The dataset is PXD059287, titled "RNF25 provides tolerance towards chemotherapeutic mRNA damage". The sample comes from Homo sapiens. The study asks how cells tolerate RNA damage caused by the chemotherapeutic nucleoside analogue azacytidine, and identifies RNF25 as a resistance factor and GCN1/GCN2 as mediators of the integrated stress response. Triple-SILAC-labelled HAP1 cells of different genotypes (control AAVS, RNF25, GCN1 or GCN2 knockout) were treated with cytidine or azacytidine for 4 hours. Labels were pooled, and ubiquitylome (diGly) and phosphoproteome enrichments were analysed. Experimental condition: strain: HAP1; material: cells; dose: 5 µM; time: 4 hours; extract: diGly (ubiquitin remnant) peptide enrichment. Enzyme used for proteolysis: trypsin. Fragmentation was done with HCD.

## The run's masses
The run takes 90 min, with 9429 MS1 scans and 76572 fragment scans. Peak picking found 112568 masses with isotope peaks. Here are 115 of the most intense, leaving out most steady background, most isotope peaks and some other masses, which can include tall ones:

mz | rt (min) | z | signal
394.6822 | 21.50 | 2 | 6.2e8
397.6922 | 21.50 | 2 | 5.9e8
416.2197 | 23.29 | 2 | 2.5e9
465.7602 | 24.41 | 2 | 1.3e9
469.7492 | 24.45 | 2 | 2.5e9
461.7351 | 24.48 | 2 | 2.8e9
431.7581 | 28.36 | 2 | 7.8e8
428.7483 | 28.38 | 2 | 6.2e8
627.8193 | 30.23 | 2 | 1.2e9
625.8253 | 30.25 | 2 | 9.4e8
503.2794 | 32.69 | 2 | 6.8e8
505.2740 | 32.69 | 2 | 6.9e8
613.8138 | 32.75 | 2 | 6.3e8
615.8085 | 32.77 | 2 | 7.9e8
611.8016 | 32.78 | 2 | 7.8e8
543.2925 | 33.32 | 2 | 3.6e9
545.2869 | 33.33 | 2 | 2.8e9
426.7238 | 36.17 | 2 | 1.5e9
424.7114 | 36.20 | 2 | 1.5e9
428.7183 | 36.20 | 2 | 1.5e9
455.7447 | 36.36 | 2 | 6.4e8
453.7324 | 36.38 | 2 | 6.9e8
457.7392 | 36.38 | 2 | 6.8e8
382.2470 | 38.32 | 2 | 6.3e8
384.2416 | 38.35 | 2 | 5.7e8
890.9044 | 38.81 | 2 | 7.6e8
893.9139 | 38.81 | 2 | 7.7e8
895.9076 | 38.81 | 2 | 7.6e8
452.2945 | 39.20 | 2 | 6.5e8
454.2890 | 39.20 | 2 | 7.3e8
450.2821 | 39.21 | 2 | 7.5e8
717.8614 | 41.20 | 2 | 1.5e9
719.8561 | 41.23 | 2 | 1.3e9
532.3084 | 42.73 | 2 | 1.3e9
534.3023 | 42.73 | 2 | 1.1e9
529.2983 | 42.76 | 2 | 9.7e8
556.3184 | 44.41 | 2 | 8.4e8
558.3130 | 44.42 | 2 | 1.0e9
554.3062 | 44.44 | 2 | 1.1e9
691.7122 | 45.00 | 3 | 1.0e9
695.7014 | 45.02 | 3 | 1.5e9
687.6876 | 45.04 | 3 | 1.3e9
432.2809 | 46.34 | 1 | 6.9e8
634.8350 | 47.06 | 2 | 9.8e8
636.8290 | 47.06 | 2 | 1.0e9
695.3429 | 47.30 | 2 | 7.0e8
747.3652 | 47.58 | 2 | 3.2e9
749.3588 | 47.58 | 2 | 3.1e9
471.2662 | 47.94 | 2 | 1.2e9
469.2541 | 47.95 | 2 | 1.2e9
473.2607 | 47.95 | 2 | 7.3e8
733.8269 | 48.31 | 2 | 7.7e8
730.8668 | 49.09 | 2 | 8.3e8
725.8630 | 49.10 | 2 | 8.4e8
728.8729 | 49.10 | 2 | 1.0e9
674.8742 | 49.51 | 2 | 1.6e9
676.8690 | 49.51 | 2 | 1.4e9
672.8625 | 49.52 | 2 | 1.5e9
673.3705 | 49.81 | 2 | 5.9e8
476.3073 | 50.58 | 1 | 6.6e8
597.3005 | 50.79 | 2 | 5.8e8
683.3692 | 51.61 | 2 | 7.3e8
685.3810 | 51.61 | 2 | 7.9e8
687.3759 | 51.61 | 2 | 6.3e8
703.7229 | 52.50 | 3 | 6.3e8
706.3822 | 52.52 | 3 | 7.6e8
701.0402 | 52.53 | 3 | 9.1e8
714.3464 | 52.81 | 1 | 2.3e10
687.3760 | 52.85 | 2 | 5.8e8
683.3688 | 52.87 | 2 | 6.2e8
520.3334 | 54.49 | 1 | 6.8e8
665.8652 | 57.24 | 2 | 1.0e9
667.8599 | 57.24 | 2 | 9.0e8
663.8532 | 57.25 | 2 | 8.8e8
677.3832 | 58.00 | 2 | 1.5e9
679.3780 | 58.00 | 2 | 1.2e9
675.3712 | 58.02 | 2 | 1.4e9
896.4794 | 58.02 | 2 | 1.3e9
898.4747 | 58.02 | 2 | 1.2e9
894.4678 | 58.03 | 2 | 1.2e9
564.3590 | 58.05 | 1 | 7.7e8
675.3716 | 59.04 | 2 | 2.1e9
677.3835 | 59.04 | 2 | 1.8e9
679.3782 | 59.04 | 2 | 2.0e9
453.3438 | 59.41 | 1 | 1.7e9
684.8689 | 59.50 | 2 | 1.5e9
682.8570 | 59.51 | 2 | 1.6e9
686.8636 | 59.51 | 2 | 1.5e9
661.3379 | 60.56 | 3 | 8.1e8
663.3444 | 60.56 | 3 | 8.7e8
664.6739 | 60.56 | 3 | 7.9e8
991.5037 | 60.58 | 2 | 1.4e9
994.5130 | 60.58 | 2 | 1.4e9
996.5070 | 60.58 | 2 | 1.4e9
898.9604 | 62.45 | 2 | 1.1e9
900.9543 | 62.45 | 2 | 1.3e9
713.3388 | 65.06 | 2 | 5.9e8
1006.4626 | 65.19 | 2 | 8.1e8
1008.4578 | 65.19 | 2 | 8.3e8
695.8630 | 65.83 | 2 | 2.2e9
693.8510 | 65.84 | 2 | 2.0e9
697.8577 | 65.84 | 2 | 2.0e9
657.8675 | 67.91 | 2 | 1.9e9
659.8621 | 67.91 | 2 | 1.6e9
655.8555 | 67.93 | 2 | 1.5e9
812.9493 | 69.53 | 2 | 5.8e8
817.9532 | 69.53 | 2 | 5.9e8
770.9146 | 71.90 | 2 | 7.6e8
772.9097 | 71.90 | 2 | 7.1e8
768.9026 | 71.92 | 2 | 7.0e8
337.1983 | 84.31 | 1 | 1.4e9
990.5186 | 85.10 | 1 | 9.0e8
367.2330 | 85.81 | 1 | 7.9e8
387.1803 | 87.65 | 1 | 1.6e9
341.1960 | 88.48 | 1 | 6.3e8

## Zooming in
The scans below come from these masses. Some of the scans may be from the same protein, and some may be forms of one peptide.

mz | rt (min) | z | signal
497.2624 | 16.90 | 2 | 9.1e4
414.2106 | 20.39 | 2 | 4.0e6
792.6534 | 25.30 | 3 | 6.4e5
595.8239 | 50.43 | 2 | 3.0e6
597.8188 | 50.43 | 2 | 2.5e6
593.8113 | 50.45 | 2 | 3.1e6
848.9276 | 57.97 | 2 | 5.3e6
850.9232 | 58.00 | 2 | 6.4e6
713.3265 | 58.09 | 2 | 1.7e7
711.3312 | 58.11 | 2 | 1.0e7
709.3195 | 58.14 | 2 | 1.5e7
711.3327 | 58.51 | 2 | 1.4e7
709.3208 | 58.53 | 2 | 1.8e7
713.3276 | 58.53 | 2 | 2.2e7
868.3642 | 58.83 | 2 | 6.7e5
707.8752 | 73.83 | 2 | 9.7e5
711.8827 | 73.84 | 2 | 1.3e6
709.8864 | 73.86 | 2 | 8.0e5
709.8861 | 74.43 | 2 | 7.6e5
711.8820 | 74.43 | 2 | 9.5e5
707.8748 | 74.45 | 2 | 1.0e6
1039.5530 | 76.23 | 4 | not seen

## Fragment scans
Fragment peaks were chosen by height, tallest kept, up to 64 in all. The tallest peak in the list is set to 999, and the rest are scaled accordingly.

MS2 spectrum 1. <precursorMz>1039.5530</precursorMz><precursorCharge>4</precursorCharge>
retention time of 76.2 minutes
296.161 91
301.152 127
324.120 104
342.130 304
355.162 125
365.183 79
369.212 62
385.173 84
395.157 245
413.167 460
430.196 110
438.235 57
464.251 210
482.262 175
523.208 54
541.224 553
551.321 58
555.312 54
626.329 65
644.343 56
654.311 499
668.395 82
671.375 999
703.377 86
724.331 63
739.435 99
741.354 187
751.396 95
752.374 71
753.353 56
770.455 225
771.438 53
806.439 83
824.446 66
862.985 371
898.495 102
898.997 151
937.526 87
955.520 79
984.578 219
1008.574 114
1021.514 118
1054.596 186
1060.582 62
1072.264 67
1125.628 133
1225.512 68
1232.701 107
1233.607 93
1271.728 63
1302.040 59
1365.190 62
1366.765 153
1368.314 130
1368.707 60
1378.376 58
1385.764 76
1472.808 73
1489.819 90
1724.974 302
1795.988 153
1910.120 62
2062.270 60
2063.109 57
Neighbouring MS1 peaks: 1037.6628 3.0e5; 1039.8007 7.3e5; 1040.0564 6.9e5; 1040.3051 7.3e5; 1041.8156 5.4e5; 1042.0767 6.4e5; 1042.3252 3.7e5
Marked peaks:
671.375 y6
770.455 y7 +V
984.578 y9 +TL
1271.728 y12 +STV
1385.764 y13 +N
1724.974 y15 +PK[GG]
862.985 y15^2
1795.988 y16 +A
898.495 y16^2
1366.765 y26^2
342.130 b3 +[Gln->pyro-Glu]-QET
413.167 b4 +A
541.224 b5 +Q
654.311 b6 +I
741.354 b7 +S
324.120 b3-H2O
395.157 b4-H2O
523.208 b5-H2O
385.173 a4
296.161 int. PPT
301.152 int. TAQ
355.162 int. PEQ
369.212 int. VPTA
430.196 int. ETAQ
438.235 int. PTAPA
482.262 int. PPTSV
551.321 int. PTAPAL
555.312 int. PALSSV
898.997 y16^2 isotope
Matches:
- [Gln->pyro-Glu]-QETAQISSNPPTSVPTAPALSSVIAPK[GG]NSTVTLVPEQIGK 90%

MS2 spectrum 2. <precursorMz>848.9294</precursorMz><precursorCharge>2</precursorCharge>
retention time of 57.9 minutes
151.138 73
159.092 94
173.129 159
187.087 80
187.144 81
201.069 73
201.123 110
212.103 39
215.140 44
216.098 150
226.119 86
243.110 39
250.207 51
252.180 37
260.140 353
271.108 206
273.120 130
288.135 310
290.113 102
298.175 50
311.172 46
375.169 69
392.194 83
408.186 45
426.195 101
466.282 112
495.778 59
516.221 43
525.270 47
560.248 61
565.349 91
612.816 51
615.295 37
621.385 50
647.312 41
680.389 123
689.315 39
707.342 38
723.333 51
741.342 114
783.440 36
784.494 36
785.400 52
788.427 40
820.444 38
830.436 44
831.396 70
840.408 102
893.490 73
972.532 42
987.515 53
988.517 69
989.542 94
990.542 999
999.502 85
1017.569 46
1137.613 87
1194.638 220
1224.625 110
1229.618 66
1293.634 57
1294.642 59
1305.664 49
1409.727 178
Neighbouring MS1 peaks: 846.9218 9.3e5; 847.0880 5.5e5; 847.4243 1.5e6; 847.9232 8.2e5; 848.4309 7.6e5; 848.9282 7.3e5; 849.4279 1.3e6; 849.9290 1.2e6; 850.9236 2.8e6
Marked peaks:
151.138 y1 +K[Label:2H(4)]
250.207 y2 +V
466.282 y4 +SE
565.349 y5 +V
893.490 y9
990.542 y10 +P
495.778 y10^2
1137.613 y11 +F
1194.638 y12 +G
1409.727 y14 +SQ
288.135 b2 +TW
375.169 b3 +S
560.248 b5 +QG
972.532 y10-H2O
1305.664 y13-NH3
689.315 b6-H2O
260.140 a2
840.408 parent-NH3^2
212.103 int. PGG
216.098 int. SQ
273.120 int. SQG
311.172 int. PGGV
525.270 int. PGGVDV
159.092 immonium W
Matches:
- TWSQGFPGGVDVSEVK[Label:2H(4)] 99%

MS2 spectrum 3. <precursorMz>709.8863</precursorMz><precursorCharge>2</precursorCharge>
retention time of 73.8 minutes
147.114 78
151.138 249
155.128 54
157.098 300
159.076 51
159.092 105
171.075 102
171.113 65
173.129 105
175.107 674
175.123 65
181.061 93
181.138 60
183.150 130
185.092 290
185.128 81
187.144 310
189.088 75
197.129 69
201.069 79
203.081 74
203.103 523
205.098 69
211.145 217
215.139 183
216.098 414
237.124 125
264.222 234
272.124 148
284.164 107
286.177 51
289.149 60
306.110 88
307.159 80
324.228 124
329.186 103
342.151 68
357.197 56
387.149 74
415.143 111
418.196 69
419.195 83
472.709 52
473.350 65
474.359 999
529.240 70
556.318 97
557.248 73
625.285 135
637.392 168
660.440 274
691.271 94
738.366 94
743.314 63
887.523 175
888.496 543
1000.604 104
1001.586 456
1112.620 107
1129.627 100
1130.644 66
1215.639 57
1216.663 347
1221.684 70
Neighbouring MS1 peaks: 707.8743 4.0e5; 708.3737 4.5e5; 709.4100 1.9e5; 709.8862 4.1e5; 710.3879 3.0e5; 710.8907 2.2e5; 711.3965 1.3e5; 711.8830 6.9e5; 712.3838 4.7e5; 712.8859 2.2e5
Marked peaks:
151.138 y1 +K[+4.0251]
264.222 y2 +L
474.359 y4 +PL
660.440 y5 +W
888.496 y6 +C[+125.0477]
1001.586 y7 +L
1129.627 y8 +Q
1216.663 y9 +S
203.103 b2 +TT
418.196 b4 +SQ
1112.620 y8-NH3
185.092 b2-H2O
272.124 b3-H2O
175.107 a2
171.075 int. TS-H2O
183.150 int. PL-CO
189.088 int. TS
211.145 int. PL
216.098 int. SQ
324.228 int. PLL
342.151 int. LC[+125.0477]
387.149 int. C[+125.0477]W-CO
415.143 int. C[+125.0477]W
625.285 int. LC[+125.0477]WP
159.092 immonium W
Matches:
- TTSQLC[+125.0477]WPLLK[+4.0251] 90%

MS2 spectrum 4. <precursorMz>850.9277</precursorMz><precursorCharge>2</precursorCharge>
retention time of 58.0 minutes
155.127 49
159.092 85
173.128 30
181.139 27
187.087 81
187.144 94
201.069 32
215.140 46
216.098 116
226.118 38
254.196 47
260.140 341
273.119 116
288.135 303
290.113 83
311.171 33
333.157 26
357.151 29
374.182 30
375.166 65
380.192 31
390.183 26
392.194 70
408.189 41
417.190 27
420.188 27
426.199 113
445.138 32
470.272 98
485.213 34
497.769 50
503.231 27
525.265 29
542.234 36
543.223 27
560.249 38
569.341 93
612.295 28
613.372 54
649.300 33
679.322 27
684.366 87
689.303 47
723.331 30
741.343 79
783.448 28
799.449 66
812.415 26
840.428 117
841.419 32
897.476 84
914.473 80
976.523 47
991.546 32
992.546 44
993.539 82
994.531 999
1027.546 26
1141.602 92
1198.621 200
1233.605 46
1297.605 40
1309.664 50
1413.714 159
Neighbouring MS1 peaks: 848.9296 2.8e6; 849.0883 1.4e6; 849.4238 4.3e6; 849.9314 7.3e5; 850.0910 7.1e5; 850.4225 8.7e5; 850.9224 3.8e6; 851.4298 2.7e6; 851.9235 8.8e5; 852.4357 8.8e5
Against scan 2, this peptide measures about 4.00 Da heavier. The peaks in common include that scan's b2, b3 and b5. Shifted by that mass: scan 2's y2 to 254.196, y4 to 470.272, y5 to 569.341, y9 to 897.476, y10 to 994.531.
Marked peaks:
155.127 y1 +K[Label:13C(6)15N(2)]
254.196 y2 +V
470.272 y4 +SE
569.341 y5 +V
684.366 y6 +D
897.476 y9 +GGV
994.531 y10 +P
497.769 y10^2
1141.602 y11 +F
1198.621 y12 +G
1413.714 y14 +SQ
288.135 b2 +TW
375.166 b3 +S
503.231 b4 +Q
560.249 b5 +G
976.523 y10-H2O
1309.664 y13-NH3
485.213 b4-H2O
542.234 b5-H2O
543.223 b5-NH3
689.303 b6-H2O
260.140 a2
216.098 int. SQ
273.119 int. SQG
311.171 int. PGGV
333.157 int. QGF
420.188 int. SQGF
426.199 int. PGGVD
525.265 int. PGGVDV
159.092 immonium W
Matches:
- TWSQGFPGGVDVSEVK[Label:13C(6)15N(2)] 99%

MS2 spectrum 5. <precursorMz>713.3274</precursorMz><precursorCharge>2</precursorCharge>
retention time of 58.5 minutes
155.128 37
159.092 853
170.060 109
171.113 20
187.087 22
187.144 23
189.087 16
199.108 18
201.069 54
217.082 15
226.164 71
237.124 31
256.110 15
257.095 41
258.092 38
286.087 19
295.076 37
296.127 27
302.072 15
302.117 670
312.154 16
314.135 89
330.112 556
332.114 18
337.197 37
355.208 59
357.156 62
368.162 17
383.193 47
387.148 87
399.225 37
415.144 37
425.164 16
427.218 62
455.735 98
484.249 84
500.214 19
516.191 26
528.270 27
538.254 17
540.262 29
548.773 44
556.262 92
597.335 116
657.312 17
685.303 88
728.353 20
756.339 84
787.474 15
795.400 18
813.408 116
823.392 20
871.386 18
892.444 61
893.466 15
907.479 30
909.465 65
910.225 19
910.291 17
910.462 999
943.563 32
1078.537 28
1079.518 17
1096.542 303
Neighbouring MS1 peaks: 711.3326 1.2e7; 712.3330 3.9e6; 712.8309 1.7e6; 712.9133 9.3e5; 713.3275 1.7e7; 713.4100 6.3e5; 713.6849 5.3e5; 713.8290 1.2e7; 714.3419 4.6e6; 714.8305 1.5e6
Marked peaks:
155.128 y1 +K[+8.0142]
226.164 y2 +A
355.208 y3 +E
484.249 y4 +E
597.335 y5 +L
813.408 y7 +TD
910.462 y8 +P
455.735 y8^2
1096.542 y9 +W
548.773 y9^2
330.112 b2 +TC[+125.0477]
516.191 b3 +W
337.197 y3-H2O
795.400 y7-H2O
892.444 y8-H2O
1078.537 y9-H2O
1079.518 y9-NH3
540.262 y9-NH3^2
302.117 a2
171.113 int. PT-CO
189.087 int. TD-CO
199.108 int. PT
217.082 int. TD
296.127 int. PTD-H2O
314.135 int. PTD
387.148 int. C[+125.0477]W-CO
415.144 int. C[+125.0477]W
427.218 int. PTDL
500.214 int. WPTD
556.262 int. PTDLE
685.303 int. PTDLEE
159.092 immonium W
Matches:
- TC[+125.0477]WPTDLEEAK[+8.0142] 90%

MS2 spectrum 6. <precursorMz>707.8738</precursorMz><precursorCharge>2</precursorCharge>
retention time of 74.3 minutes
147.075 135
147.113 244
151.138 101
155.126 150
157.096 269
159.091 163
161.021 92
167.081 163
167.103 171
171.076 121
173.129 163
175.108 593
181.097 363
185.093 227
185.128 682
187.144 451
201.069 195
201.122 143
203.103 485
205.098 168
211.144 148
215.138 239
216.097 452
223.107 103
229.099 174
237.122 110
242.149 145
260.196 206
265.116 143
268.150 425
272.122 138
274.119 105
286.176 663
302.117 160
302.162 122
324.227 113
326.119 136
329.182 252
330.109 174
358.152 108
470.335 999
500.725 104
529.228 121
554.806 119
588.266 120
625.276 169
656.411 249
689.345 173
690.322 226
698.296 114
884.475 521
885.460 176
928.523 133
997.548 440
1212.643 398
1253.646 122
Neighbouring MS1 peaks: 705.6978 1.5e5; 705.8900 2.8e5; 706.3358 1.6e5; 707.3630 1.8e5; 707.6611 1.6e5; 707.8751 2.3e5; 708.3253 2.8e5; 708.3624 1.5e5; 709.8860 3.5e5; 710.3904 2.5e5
Against scan 3, the neutral mass is about 4.03 Da lighter. Shared peaks include that scan's b2. Moved by the same mass: scan 3's y1 to 147.113, y2 to 260.196, y4 to 470.335, y5 to 656.411, y6 to 884.475.
Marked peaks:
147.113 y1 +K
260.196 y2 +L
470.335 y4 +PL
656.411 y5 +W
884.475 y6 +C[+125.0477]
997.548 y7 +L
1212.643 y9 +SQ
203.103 b2 +TT
185.093 b2-H2O
272.122 b3-H2O
175.108 a2
324.227 int. PLL
329.182 int. SQL
625.276 int. LC[+125.0477]WP
159.091 immonium W
Matches:
- TTSQLC[+125.0477]WPLLK 90%

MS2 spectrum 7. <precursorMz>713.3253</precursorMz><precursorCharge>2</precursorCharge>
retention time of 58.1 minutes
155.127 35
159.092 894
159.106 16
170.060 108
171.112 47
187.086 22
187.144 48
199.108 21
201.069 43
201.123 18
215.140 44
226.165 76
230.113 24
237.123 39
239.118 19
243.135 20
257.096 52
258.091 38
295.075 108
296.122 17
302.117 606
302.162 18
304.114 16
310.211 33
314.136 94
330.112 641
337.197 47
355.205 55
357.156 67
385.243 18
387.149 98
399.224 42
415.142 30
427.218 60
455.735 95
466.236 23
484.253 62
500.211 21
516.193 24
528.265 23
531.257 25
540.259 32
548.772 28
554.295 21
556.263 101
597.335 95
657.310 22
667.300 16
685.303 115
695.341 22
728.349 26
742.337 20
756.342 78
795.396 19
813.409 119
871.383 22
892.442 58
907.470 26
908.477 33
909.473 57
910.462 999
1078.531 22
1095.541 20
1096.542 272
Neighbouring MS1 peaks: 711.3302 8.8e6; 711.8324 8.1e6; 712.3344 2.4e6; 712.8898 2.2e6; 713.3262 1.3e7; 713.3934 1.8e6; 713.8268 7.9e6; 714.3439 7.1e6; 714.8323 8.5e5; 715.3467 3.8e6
The same precursor as scan 5 and at about the same time. Shared peaks include that scan's y3, y4, y5, y7, y8, y8^2, y9 and y9^2.
Marked peaks:
155.127 y1 +K[+8.0142]
226.165 y2 +A
355.205 y3 +E
484.253 y4 +E
597.335 y5 +L
813.409 y7 +TD
910.462 y8 +P
455.735 y8^2
1096.542 y9 +W
548.772 y9^2
330.112 b2 +TC[+125.0477]
516.193 b3 +W
337.197 y3-H2O
466.236 y4-H2O
695.341 y6-NH3
795.396 y7-H2O
1078.531 y9-H2O
540.259 y9-NH3^2
302.117 a2
171.112 int. PT-CO
199.108 int. PT
215.140 int. LE-CO
243.135 int. LE
296.122 int. PTD-H2O
314.136 int. PTD
387.149 int. C[+125.0477]W-CO
415.142 int. C[+125.0477]W
427.218 int. PTDL
556.263 int. PTDLE
685.303 int. PTDLEE
159.092 immonium W
Matches:
- TC[+125.0477]WPTDLEEAK[+8.0142] 90%

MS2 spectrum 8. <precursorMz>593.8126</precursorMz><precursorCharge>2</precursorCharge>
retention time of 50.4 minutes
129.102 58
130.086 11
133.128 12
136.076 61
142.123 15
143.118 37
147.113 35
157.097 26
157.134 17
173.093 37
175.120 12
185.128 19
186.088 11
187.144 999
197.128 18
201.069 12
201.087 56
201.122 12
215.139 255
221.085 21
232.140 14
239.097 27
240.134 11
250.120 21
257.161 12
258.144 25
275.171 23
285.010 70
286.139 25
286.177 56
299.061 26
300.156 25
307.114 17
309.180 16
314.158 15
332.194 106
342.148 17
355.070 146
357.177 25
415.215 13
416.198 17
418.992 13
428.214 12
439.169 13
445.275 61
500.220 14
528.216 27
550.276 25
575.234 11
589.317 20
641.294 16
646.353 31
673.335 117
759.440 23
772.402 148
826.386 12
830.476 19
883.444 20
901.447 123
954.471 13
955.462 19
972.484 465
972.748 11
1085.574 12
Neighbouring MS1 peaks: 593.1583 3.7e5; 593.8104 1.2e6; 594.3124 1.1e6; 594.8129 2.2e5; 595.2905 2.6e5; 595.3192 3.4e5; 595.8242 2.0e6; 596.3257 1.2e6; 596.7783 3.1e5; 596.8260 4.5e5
Marked peaks:
147.113 y1 +K
275.171 y2 +Q
332.194 y3 +G
445.275 y4 +L
673.335 y5 +C[+125.0477]
772.402 y6 +V
901.447 y7 +E
972.484 y8 +A
1085.574 y9 +L
215.139 b2 +TL
286.177 b3 +A
415.215 b4 +E
129.102 y1-H2O
130.086 y1-NH3
257.161 y2-H2O
258.144 y2-NH3
954.471 y8-H2O
955.462 y8-NH3
197.128 b2-H2O
187.144 a2
157.134 int. LA-CO
173.093 int. AE-CO
185.128 int. LA
186.088 int. GQ
201.087 int. AE
300.156 int. AEV
342.148 int. C[+125.0477]L
528.216 int. AEVC[+125.0477]
Matches:
- TLAEVC[+125.0477]LGQK 90%

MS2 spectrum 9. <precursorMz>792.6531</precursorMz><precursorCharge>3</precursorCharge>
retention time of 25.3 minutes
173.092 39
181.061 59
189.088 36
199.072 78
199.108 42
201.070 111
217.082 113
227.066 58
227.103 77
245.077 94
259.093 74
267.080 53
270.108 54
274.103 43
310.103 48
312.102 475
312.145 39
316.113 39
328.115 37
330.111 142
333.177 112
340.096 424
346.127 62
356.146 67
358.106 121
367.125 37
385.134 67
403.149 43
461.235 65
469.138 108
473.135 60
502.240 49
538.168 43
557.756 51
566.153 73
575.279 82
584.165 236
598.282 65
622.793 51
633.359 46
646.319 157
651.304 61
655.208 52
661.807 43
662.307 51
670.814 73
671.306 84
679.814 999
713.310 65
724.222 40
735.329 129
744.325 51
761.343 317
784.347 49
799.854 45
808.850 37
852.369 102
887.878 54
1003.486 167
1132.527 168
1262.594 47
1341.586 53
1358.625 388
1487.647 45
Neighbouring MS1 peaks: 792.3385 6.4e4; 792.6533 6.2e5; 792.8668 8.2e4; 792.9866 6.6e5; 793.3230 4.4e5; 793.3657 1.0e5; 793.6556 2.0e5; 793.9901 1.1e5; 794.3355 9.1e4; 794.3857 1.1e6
Marked peaks:
333.177 y3 +GEK
461.235 y4 +Q
575.279 y5 +N
646.319 y6 +A
761.343 y7 +D
1003.486 y8 +K[+114.0429]
502.240 y8^2
1132.527 y9 +E
1358.625 y11 +PE
679.814 y11^2
1487.647 y12 +E
744.325 y12^2
808.850 y13^2 +E
852.369 y14^2 +S
887.878 y15^2 +A
358.106 b2 +EC[+125.0477]
557.756 y9-H2O^2
1341.586 y11-NH3
670.814 y11-H2O^2
671.306 y11-NH3^2
735.329 y12-H2O^2
799.854 y13-H2O^2
340.096 b2-H2O
469.138 b3-H2O
584.165 b4-H2O
655.208 b5-H2O
330.111 a2
189.088 int. SE-CO
199.072 int. SE-H2O
199.108 int. EP-CO
217.082 int. SE
227.066 int. ED-H2O
227.103 int. EP
245.077 int. ED
259.093 int. EE
274.103 int. DAS
316.113 int. EDA
328.115 int. SEE-H2O
346.127 int. SEE
356.146 int. EEP
403.149 int. EDAS
473.135 int. C[+125.0477]ED
598.282 int. PEEK[+114.0429]
713.310 int. PEEK[+114.0429]D
784.347 int. PEEK[+114.0429]DA
Matches:
- EC[+125.0477]EDASEEPEEK[+114.0429]DANQGEK 90%

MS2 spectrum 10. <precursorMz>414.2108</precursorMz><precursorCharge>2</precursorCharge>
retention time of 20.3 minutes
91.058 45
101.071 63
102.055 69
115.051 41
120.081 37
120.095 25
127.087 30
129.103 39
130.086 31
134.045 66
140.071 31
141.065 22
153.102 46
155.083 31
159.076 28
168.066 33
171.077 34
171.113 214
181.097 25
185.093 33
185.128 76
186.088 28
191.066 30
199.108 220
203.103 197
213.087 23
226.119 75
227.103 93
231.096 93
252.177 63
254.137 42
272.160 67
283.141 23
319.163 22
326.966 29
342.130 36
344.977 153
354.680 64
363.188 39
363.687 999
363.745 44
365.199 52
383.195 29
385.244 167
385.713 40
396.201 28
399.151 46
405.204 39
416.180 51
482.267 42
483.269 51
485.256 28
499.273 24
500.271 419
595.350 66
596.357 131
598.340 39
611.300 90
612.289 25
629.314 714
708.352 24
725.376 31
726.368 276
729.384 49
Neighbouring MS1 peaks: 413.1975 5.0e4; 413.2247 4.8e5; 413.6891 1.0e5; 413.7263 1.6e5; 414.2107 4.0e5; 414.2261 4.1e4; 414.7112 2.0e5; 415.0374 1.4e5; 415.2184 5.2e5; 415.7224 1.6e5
Marked peaks:
185.128 y1 +R[Label:13C(6)15N(4)]
272.160 y2 +S
385.244 y3 +L
500.271 y4 +D
629.314 y5 +E
726.368 y6 +P
363.687 y6^2
199.108 b2 +TP
611.300 y5-H2O
612.289 y5-NH3
708.352 y6-H2O
354.680 y6-H2O^2
181.097 b2-H2O
171.113 a2
405.204 parent-H2O^2
227.103 int. PE
342.130 int. PED
102.055 immonium E
Matches:
- TPEDLSR[Label:13C(6)15N(4)] 99%

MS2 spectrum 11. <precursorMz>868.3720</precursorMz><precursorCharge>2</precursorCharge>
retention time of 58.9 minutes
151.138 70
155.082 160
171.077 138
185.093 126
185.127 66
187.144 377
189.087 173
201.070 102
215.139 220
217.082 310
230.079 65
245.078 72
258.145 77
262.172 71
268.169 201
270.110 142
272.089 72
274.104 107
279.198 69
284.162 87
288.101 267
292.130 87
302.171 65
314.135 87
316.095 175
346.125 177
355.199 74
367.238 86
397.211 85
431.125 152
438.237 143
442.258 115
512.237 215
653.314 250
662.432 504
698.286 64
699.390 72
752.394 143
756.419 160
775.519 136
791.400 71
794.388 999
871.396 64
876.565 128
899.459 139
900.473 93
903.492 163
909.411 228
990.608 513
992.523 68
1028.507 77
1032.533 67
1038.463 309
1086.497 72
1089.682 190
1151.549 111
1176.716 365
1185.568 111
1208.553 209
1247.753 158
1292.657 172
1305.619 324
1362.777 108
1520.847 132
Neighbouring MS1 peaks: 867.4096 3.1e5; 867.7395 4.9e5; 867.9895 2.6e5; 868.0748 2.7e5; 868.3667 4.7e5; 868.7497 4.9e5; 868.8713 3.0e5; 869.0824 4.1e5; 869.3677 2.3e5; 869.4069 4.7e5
Marked peaks:
185.127 y1 +R[+10.0083]
794.388 y6
909.411 y7 +D
1038.463 y8 +E
1151.549 y9 +L
1208.553 y10 +G
1305.619 y11 +P
653.314 y11^2
316.095 b2 +SC[+125.0477]
431.125 b3 +D
698.286 b6 +PGL
288.101 a2
268.169 int. PGL
270.110 int. DPG
397.211 int. PGLE
512.237 int. PGLED
Matches:
- SC[+125.0477]DPGLEDPC[+125.0477]GLNR[+10.0083] 90%

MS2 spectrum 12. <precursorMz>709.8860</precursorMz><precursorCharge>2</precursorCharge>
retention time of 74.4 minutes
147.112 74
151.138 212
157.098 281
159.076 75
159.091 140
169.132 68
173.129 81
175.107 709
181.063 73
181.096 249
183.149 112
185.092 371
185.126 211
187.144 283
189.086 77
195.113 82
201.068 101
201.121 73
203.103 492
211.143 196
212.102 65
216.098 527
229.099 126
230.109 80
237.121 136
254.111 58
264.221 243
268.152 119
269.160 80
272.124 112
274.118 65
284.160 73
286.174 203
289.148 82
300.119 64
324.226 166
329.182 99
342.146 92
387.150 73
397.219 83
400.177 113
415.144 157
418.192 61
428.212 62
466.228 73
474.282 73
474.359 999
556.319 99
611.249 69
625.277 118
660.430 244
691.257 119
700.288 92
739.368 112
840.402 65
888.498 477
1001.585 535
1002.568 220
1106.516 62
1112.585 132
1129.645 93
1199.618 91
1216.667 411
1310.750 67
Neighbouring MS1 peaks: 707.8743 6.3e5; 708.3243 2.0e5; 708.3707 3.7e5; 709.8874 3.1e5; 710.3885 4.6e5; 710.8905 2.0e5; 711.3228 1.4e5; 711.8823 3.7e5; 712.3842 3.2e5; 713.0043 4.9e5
The same precursor as scan 3. The peaks in common include scan 3's y1, y2, y4, y5, y6, y7, y8 and y9.
Marked peaks:
151.138 y1 +K[+4.0251]
264.221 y2 +L
474.359 y4 +PL
660.430 y5 +W
888.498 y6 +C[+125.0477]
1001.585 y7 +L
1129.645 y8 +Q
1216.667 y9 +S
203.103 b2 +TT
418.192 b4 +SQ
185.092 b2-H2O
272.124 b3-H2O
400.177 b4-H2O
175.107 a2
183.149 int. PL-CO
189.086 int. TS
211.143 int. PL
216.098 int. SQ
324.226 int. PLL
329.182 int. SQL
342.146 int. LC[+125.0477]
387.150 int. C[+125.0477]W-CO
415.144 int. C[+125.0477]W
625.277 int. LC[+125.0477]WP
159.091 immonium W
Matches:
- TTSQLC[+125.0477]WPLLK[+4.0251] 90%

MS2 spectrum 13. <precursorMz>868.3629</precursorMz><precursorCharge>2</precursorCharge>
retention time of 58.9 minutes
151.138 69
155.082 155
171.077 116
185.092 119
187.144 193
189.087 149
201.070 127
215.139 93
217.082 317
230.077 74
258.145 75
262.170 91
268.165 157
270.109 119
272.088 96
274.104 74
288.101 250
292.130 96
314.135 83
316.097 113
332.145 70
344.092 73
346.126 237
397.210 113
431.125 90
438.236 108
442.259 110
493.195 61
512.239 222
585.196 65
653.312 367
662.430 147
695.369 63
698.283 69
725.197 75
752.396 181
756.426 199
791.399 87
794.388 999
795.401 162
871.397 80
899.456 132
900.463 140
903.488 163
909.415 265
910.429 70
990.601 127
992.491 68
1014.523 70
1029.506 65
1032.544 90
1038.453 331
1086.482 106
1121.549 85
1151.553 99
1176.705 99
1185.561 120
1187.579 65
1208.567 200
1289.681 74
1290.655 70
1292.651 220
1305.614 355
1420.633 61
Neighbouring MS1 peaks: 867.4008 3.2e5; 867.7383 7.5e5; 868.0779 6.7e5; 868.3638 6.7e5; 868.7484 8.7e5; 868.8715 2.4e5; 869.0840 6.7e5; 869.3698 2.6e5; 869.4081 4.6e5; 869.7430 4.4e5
Same precursor as scan 11 and at about the same time. The peaks in common include scan 11's b6, y6, y7, y8, y9, y10, y11 and y11^2.
Marked peaks:
794.388 y6
909.415 y7 +D
1038.453 y8 +E
1151.553 y9 +L
1208.567 y10 +G
1305.614 y11 +P
653.312 y11^2
1420.633 y12 +D
316.097 b2 +SC[+125.0477]
431.125 b3 +D
585.196 b5 +PG
698.283 b6 +L
288.101 a2
268.165 int. PGL
270.109 int. DPG
397.210 int. PGLE
512.239 int. PGLED
Matches:
- SC[+125.0477]DPGLEDPC[+125.0477]GLNR[+10.0083] 85%

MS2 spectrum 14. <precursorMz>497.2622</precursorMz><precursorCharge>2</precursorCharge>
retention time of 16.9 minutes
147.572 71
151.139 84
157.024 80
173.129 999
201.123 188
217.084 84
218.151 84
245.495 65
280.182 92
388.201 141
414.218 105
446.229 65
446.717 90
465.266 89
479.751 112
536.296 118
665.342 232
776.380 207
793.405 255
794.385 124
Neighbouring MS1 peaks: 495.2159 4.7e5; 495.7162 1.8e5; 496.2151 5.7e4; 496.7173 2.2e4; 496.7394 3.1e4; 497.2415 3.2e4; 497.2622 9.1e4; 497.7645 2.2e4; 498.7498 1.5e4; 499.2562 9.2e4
Marked peaks:
151.139 y1 +K[Label:2H(4)]
280.182 y2 +E
465.266 y4 +NA
536.296 y5 +A
665.342 y6 +E
793.405 y7 +Q
201.123 b2 +SL
776.380 y7-NH3
388.201 y7-H2O^2
173.129 a2
Matches:
- SLQEANAEK[Label:2H(4)] 99%

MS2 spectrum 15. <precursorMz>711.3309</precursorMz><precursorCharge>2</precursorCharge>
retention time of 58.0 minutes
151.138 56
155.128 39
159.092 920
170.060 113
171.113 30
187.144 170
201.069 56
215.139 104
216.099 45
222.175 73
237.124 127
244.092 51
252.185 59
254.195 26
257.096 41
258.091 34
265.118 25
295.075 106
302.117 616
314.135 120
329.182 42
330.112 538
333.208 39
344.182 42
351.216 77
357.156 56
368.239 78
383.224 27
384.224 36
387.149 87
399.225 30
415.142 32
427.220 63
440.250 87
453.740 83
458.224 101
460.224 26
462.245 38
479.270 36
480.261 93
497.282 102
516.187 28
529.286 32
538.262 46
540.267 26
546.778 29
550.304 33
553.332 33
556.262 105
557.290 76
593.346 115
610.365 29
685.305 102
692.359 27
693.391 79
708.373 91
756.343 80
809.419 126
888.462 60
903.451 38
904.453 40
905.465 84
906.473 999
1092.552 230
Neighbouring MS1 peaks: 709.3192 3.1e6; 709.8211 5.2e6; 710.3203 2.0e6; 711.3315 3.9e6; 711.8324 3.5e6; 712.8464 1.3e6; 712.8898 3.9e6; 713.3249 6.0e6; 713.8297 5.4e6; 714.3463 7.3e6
Compared with scan 7, the neutral mass is about 3.99 Da lighter. Shared peaks include scan 7's b2 and b3. Moved by the same mass: scan 7's y1 to 151.138, y2 to 222.175, y3 to 351.216, y4 to 480.261, y5 to 593.346.
Marked peaks:
151.138 y1 +K[+4.0251]
222.175 y2 +A
351.216 y3 +E
480.261 y4 +E
593.346 y5 +L
708.373 y6 +D
809.419 y7 +T
906.473 y8 +P
453.740 y8^2
1092.552 y9 +W
546.778 y9^2
330.112 b2 +TC[+125.0477]
516.187 b3 +W
333.208 y3-H2O
462.245 y4-H2O
888.462 y8-H2O
538.262 y9-NH3^2
302.117 a2
314.135 int. PTD
387.149 int. C[+125.0477]W-CO
415.142 int. C[+125.0477]W
427.220 int. PTDL
556.262 int. PTDLE
685.305 int. PTDLEE
159.092 immonium W
Matches:
- TC[+125.0477]WPTDLEEAK[+4.0251] 90%

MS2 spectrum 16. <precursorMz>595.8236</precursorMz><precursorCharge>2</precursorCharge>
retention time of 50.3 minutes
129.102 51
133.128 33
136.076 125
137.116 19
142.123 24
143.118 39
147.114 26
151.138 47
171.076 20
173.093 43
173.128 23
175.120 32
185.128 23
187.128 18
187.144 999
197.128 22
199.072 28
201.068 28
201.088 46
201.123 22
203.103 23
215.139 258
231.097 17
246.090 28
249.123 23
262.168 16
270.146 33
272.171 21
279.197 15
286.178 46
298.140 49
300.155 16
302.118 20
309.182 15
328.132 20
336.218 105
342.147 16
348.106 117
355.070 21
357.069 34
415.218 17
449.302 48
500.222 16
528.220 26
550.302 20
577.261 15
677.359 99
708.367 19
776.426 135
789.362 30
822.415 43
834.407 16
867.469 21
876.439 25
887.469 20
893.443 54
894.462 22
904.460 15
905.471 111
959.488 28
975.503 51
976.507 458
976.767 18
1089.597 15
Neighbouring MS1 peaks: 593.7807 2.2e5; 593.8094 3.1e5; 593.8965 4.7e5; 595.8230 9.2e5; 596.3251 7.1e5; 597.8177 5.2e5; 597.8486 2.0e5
Against scan 8, the neutral mass is about 4.02 Da heavier. Recurring here: that scan's b2, b3 and b4. Shifted by that mass: that scan's y1 to 151.138, y2 to 279.197, y3 to 336.218, y4 to 449.302, y5 to 677.359.
Marked peaks:
151.138 y1 +K[+4.0251]
279.197 y2 +Q
336.218 y3 +G
449.302 y4 +L
677.359 y5 +C[+125.0477]
776.426 y6 +V
905.471 y7 +E
976.507 y8 +A
1089.597 y9 +L
215.139 b2 +TL
286.178 b3 +A
415.218 b4 +E
133.128 y1-H2O
262.168 y2-NH3
887.469 y7-H2O
959.488 y8-NH3
197.128 b2-H2O
187.144 a2
173.093 int. AE-CO
185.128 int. LA
201.088 int. AE
300.155 int. AEV
328.132 int. VC[+125.0477]
342.147 int. C[+125.0477]L
Matches:
- TLAEVC[+125.0477]LGQK[+4.0251] 90%

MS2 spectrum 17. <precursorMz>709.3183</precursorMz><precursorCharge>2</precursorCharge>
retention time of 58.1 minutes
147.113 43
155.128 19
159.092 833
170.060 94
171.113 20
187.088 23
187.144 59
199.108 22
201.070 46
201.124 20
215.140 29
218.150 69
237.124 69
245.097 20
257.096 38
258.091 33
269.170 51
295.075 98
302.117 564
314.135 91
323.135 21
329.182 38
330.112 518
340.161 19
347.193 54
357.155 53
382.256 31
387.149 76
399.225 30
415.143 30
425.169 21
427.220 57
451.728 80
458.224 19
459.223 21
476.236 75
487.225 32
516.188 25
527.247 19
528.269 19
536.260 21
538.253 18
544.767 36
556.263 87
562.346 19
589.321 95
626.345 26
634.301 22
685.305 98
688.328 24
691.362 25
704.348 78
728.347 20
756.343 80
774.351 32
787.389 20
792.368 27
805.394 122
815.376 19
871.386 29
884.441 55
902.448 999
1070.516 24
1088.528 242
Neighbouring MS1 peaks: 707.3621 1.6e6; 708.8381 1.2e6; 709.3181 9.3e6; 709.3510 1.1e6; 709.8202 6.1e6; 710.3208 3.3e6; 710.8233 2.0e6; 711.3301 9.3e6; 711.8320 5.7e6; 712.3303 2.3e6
Against scan 15, the neutral mass is about 4.03 Da lighter. Recurring here: scan 15's b2 and b3. Shifted by that mass: that scan's y1 to 147.113, y2 to 218.150, y3 to 347.193, y4 to 476.236, y5 to 589.321.
Marked peaks:
147.113 y1 +K
218.150 y2 +A
347.193 y3 +E
476.236 y4 +E
589.321 y5 +L
704.348 y6 +D
805.394 y7 +T
902.448 y8 +P
451.728 y8^2
1088.528 y9 +W
544.767 y9^2
330.112 b2 +TC[+125.0477]
516.188 b3 +W
201.124 y2-NH3
329.182 y3-H2O
458.224 y4-H2O
787.389 y7-H2O
884.441 y8-H2O
1070.516 y9-H2O
536.260 y9-NH3^2
302.117 a2
171.113 int. PT-CO
199.108 int. PT
314.135 int. PTD
387.149 int. C[+125.0477]W-CO
415.143 int. C[+125.0477]W
427.220 int. PTDL
556.263 int. PTDLE
685.305 int. PTDLEE
159.092 immonium W
Matches:
- TC[+125.0477]WPTDLEEAK 90%

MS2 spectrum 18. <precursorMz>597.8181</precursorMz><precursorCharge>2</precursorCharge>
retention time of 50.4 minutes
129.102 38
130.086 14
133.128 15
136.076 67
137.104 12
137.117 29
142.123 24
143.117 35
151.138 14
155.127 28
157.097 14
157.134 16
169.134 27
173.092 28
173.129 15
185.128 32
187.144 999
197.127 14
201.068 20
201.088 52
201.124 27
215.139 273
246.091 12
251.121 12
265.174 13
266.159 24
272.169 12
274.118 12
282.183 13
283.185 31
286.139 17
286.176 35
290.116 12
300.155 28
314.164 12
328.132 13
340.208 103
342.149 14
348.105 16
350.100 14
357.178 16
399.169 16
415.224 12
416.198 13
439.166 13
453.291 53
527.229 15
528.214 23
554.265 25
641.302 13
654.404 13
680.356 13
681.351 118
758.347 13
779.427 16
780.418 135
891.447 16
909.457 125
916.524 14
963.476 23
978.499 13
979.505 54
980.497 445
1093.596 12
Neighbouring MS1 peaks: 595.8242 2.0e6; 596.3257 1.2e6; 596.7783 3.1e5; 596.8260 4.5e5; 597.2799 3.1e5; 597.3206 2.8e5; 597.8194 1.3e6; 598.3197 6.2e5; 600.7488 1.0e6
Against scan 8, the neutral mass is about 8.01 Da heavier. Recurring here: scan 8's b2, b3 and b4. Shifted by that mass: scan 8's y1 to 155.127, y2 to 283.185, y3 to 340.208, y4 to 453.291, y5 to 681.351.
Marked peaks:
155.127 y1 +K[+8.0142]
283.185 y2 +Q
340.208 y3 +G
453.291 y4 +L
681.351 y5 +C[+125.0477]
780.418 y6 +V
909.457 y7 +E
980.497 y8 +A
215.139 b2 +TL
286.176 b3 +A
415.224 b4 +E
137.117 y1-H2O
265.174 y2-H2O
266.159 y2-NH3
891.447 y7-H2O
963.476 y8-NH3
197.127 b2-H2O
187.144 a2
157.134 int. LA-CO
173.092 int. AE-CO
185.128 int. LA
201.088 int. AE
300.155 int. AEV
328.132 int. VC[+125.0477]
342.149 int. C[+125.0477]L
399.169 int. C[+125.0477]LG
527.229 int. C[+125.0477]LGQ
528.214 int. AEVC[+125.0477]
Matches:
- TLAEVC[+125.0477]LGQK[+8.0142] 90%

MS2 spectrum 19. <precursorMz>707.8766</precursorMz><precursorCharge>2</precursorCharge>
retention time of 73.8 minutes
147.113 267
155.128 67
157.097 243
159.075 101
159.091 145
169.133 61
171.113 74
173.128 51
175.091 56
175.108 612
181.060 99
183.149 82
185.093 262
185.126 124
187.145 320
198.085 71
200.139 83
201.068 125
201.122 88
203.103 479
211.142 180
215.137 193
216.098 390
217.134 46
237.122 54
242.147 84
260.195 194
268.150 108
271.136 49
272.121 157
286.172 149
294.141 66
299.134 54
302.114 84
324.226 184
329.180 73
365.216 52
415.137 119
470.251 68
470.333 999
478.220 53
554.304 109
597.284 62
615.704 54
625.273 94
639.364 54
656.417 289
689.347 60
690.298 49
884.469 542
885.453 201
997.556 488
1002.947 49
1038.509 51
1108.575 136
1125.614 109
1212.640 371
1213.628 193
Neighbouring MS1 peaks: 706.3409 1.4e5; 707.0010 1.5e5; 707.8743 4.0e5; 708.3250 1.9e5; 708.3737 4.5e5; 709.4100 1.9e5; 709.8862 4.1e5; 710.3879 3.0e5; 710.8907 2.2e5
The same precursor as scan 6. Shared peaks include that scan's b2, y1, y2, y4, y5, y6, y7 and y9.
Marked peaks:
147.113 y1 +K
260.195 y2 +L
470.333 y4 +PL
656.417 y5 +W
884.469 y6 +C[+125.0477]
997.556 y7 +L
1125.614 y8 +Q
1212.640 y9 +S
203.103 b2 +TT
185.093 b2-H2O
272.121 b3-H2O
175.108 a2
183.149 int. PL-CO
198.085 int. SQ-H2O
211.142 int. PL
216.098 int. SQ
329.180 int. SQL
159.091 immonium W
Matches:
- TTSQLC[+125.0477]WPLLK 90%

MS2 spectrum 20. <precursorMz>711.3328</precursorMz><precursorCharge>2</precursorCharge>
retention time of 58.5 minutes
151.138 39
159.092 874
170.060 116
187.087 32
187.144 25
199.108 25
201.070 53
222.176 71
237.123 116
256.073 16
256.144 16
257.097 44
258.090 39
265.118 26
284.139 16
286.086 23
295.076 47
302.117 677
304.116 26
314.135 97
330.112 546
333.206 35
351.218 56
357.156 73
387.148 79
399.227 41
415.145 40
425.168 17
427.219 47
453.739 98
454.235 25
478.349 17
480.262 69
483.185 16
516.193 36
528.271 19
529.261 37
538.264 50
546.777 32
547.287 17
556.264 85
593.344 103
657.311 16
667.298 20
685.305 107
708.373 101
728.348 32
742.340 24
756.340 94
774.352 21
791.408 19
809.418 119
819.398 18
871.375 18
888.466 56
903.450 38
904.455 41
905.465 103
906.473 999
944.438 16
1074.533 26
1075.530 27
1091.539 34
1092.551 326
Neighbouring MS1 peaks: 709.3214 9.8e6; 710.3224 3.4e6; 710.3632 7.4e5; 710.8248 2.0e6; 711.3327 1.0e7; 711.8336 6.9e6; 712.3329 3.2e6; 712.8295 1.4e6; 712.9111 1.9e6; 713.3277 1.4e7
Same precursor as scan 15 and at about the same time. Recurring here: scan 15's y4, y5, y6, y7, y8, y8^2, y9 and y9^2.
Marked peaks:
151.138 y1 +K[+4.0251]
222.176 y2 +A
351.218 y3 +E
480.262 y4 +E
593.344 y5 +L
708.373 y6 +D
809.418 y7 +T
906.473 y8 +P
453.739 y8^2
1092.551 y9 +W
546.777 y9^2
330.112 b2 +TC[+125.0477]
516.193 b3 +W
333.206 y3-H2O
791.408 y7-H2O
888.466 y8-H2O
1074.533 y9-H2O
1075.530 y9-NH3
538.264 y9-NH3^2
302.117 a2
199.108 int. PT
256.144 int. WP-CO
284.139 int. WP
314.135 int. PTD
387.148 int. C[+125.0477]W-CO
415.145 int. C[+125.0477]W
427.219 int. PTDL
556.264 int. PTDLE
685.305 int. PTDLEE
159.092 immonium W
Matches:
- TC[+125.0477]WPTDLEEAK[+4.0251] 90%

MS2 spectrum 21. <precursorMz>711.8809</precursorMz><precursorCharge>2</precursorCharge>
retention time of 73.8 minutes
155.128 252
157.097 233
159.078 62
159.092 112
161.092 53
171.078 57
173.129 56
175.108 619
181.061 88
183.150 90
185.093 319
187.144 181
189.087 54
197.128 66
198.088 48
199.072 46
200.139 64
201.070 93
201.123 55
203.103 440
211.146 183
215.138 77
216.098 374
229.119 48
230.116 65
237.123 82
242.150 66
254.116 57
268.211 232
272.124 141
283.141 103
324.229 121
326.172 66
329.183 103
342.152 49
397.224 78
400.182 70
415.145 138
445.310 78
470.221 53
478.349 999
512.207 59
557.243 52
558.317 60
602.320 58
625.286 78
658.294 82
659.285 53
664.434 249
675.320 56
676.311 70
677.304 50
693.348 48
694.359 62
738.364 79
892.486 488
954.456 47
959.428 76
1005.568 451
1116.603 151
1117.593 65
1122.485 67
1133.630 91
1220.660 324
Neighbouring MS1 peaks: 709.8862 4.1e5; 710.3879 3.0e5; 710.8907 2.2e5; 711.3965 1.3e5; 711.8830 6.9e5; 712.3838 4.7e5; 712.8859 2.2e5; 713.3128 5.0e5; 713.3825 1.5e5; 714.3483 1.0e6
Relative to scan 19, the neutral mass is about 8.01 Da heavier. The peaks in common include that scan's b2. Moved by the same mass: scan 19's y2 to 268.211, y4 to 478.349, y5 to 664.434, y6 to 892.486, y7 to 1005.568.
Marked peaks:
155.128 y1 +K[+8.0142]
268.211 y2 +L
478.349 y4 +PL
664.434 y5 +W
892.486 y6 +C[+125.0477]
1005.568 y7 +L
1133.630 y8 +Q
1220.660 y9 +S
203.103 b2 +TT
1116.603 y8-NH3
602.320 y9-NH3^2
185.093 b2-H2O
272.124 b3-H2O
400.182 b4-H2O
175.108 a2
161.092 int. TS-CO
171.078 int. TS-H2O
183.150 int. PL-CO
189.087 int. TS
198.088 int. SQ-H2O
211.146 int. PL
216.098 int. SQ
242.150 int. QL
324.229 int. PLL
329.183 int. SQL
342.152 int. LC[+125.0477]
397.224 int. WPL
415.145 int. C[+125.0477]W
557.243 int. SQLC[+125.0477]
625.286 int. LC[+125.0477]WP
159.092 immonium W
Matches:
- TTSQLC[+125.0477]WPLLK[+8.0142] 90%

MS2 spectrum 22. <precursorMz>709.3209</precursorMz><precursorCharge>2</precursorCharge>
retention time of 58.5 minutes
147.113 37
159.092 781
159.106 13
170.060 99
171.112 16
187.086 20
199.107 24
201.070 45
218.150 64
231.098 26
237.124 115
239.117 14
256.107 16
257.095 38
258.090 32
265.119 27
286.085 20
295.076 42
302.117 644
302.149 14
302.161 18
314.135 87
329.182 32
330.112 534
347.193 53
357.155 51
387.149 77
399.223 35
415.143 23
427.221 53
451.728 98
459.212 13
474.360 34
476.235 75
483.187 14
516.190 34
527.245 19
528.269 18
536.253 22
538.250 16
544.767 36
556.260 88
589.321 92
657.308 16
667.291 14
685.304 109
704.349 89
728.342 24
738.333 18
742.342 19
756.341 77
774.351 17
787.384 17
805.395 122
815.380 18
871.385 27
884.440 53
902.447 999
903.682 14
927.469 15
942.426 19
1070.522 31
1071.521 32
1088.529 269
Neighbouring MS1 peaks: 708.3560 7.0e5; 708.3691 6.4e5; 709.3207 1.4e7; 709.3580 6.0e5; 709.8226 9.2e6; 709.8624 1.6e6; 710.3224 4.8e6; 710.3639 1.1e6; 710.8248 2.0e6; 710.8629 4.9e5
The same precursor as scan 17 and at about the same time. The peaks in common include scan 17's y4, y5, y6, y7, y8, y8^2, y9 and y9^2.
Marked peaks:
147.113 y1 +K
218.150 y2 +A
347.193 y3 +E
476.235 y4 +E
589.321 y5 +L
704.349 y6 +D
805.395 y7 +T
902.447 y8 +P
451.728 y8^2
1088.529 y9 +W
544.767 y9^2
330.112 b2 +TC[+125.0477]
516.190 b3 +W
329.182 y3-H2O
459.212 y4-NH3
787.384 y7-H2O
884.440 y8-H2O
1070.522 y9-H2O
536.253 y9-NH3^2
302.117 a2
171.112 int. PT-CO
199.107 int. PT
314.135 int. PTD
387.149 int. C[+125.0477]W-CO
415.143 int. C[+125.0477]W
427.221 int. PTDL
556.260 int. PTDLE
685.304 int. PTDLEE
159.092 immonium W
1071.521 y9-H2O isotope
Matches:
- TC[+125.0477]WPTDLEEAK 90%

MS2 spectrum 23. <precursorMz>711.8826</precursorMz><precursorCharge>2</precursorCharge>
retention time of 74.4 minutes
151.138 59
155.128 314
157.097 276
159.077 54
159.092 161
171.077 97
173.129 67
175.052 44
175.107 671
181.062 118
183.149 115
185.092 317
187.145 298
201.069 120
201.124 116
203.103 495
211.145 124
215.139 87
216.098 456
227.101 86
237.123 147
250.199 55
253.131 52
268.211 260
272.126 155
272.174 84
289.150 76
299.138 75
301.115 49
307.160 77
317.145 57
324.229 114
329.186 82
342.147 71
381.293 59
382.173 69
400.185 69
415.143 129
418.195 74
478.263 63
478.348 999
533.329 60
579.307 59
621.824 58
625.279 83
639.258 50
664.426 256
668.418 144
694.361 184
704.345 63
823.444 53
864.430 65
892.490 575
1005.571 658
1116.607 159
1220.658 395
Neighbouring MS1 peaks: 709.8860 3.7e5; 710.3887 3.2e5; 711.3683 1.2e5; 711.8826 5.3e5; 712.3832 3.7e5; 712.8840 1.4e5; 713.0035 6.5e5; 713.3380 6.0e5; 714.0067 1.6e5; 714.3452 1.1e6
The same precursor as scan 21. The peaks in common include scan 21's b2, y1, y2, y4, y5, y6, y7 and y9.
Marked peaks:
155.128 y1 +K[+8.0142]
268.211 y2 +L
381.293 y3 +L
478.348 y4 +P
664.426 y5 +W
892.490 y6 +C[+125.0477]
1005.571 y7 +L
1220.658 y9 +SQ
203.103 b2 +TT
418.195 b4 +SQ
250.199 y2-H2O
1116.607 y8-NH3
185.092 b2-H2O
272.126 b3-H2O
400.185 b4-H2O
175.107 a2
183.149 int. PL-CO
211.145 int. PL
216.098 int. SQ
317.145 int. TSQ
324.229 int. PLL
342.147 int. LC[+125.0477]
415.143 int. C[+125.0477]W
625.279 int. LC[+125.0477]WP
159.092 immonium W
Matches:
- TTSQLC[+125.0477]WPLLK[+8.0142] 90%

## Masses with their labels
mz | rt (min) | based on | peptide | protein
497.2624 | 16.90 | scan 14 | SLQEANAEK[Label:2H(4)] | DSG2
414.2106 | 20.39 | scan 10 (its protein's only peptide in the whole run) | TPEDLSR[Label:13C(6)15N(4)] | MAD1L1 (rests on one peptide)
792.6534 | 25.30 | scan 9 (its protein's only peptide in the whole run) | EC[+125.0477]EDASEEPEEK[+114.0429]DANQGEK | SLC43A2 (rests on one peptide)
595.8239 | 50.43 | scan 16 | TLAEVC[+125.0477]LGQK[+4.0251] | DSG2
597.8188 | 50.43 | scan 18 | TLAEVC[+125.0477]LGQK[+8.0142] | DSG2
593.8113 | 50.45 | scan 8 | TLAEVC[+125.0477]LGQK | DSG2
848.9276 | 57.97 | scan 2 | TWSQGFPGGVDVSEVK[Label:2H(4)] | TOM1L1
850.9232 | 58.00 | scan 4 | TWSQGFPGGVDVSEVK[Label:13C(6)15N(2)] | TOM1L1
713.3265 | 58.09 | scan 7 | TC[+125.0477]WPTDLEEAK[+8.0142] | XPO5
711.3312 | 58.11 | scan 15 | TC[+125.0477]WPTDLEEAK[+4.0251] | XPO5
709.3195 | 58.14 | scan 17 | TC[+125.0477]WPTDLEEAK | XPO5
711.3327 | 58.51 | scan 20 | TC[+125.0477]WPTDLEEAK[+4.0251] | XPO5
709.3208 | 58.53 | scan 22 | TC[+125.0477]WPTDLEEAK | XPO5
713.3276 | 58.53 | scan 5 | TC[+125.0477]WPTDLEEAK[+8.0142] | XPO5
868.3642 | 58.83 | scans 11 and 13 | SC[+125.0477]DPGLEDPC[+125.0477]GLNR[+10.0083] | XPO5
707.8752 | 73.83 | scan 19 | TTSQLC[+125.0477]WPLLK | XPO5
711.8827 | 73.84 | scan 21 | TTSQLC[+125.0477]WPLLK[+8.0142] | XPO5
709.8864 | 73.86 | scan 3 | TTSQLC[+125.0477]WPLLK[+4.0251] | XPO5
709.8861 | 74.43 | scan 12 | TTSQLC[+125.0477]WPLLK[+4.0251] | XPO5
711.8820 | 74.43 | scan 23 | TTSQLC[+125.0477]WPLLK[+8.0142] | XPO5
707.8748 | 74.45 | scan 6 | TTSQLC[+125.0477]WPLLK | XPO5
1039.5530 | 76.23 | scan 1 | [Gln->pyro-Glu]-QETAQISSNPPTSVPTAPALSSVIAPK[GG]NSTVTLVPEQIGK | TOM1L1

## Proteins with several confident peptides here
- Scans 1, 2 and 4: 2 peptides of TOM1-like protein 1 (TOM1L1, O75674). These scans cover residues 125-140 and 165-204 of its 476 residues.
- Scans 3, 5, 6, 7, 11, 12, 13, 15, 17, 19, 20, 21, 22 and 23: 3 peptides of Exportin-5 (XPO5, Q9HAV4). These scans cover residues 705-718, 735-745 and 1047-1057 of its 1204 residues.
- Scans 8, 14, 16 and 18: 2 peptides of Desmoglein-2 (DSG2, Q14126). These scans cover residues 835-844 and 893-901 of its 1118 residues.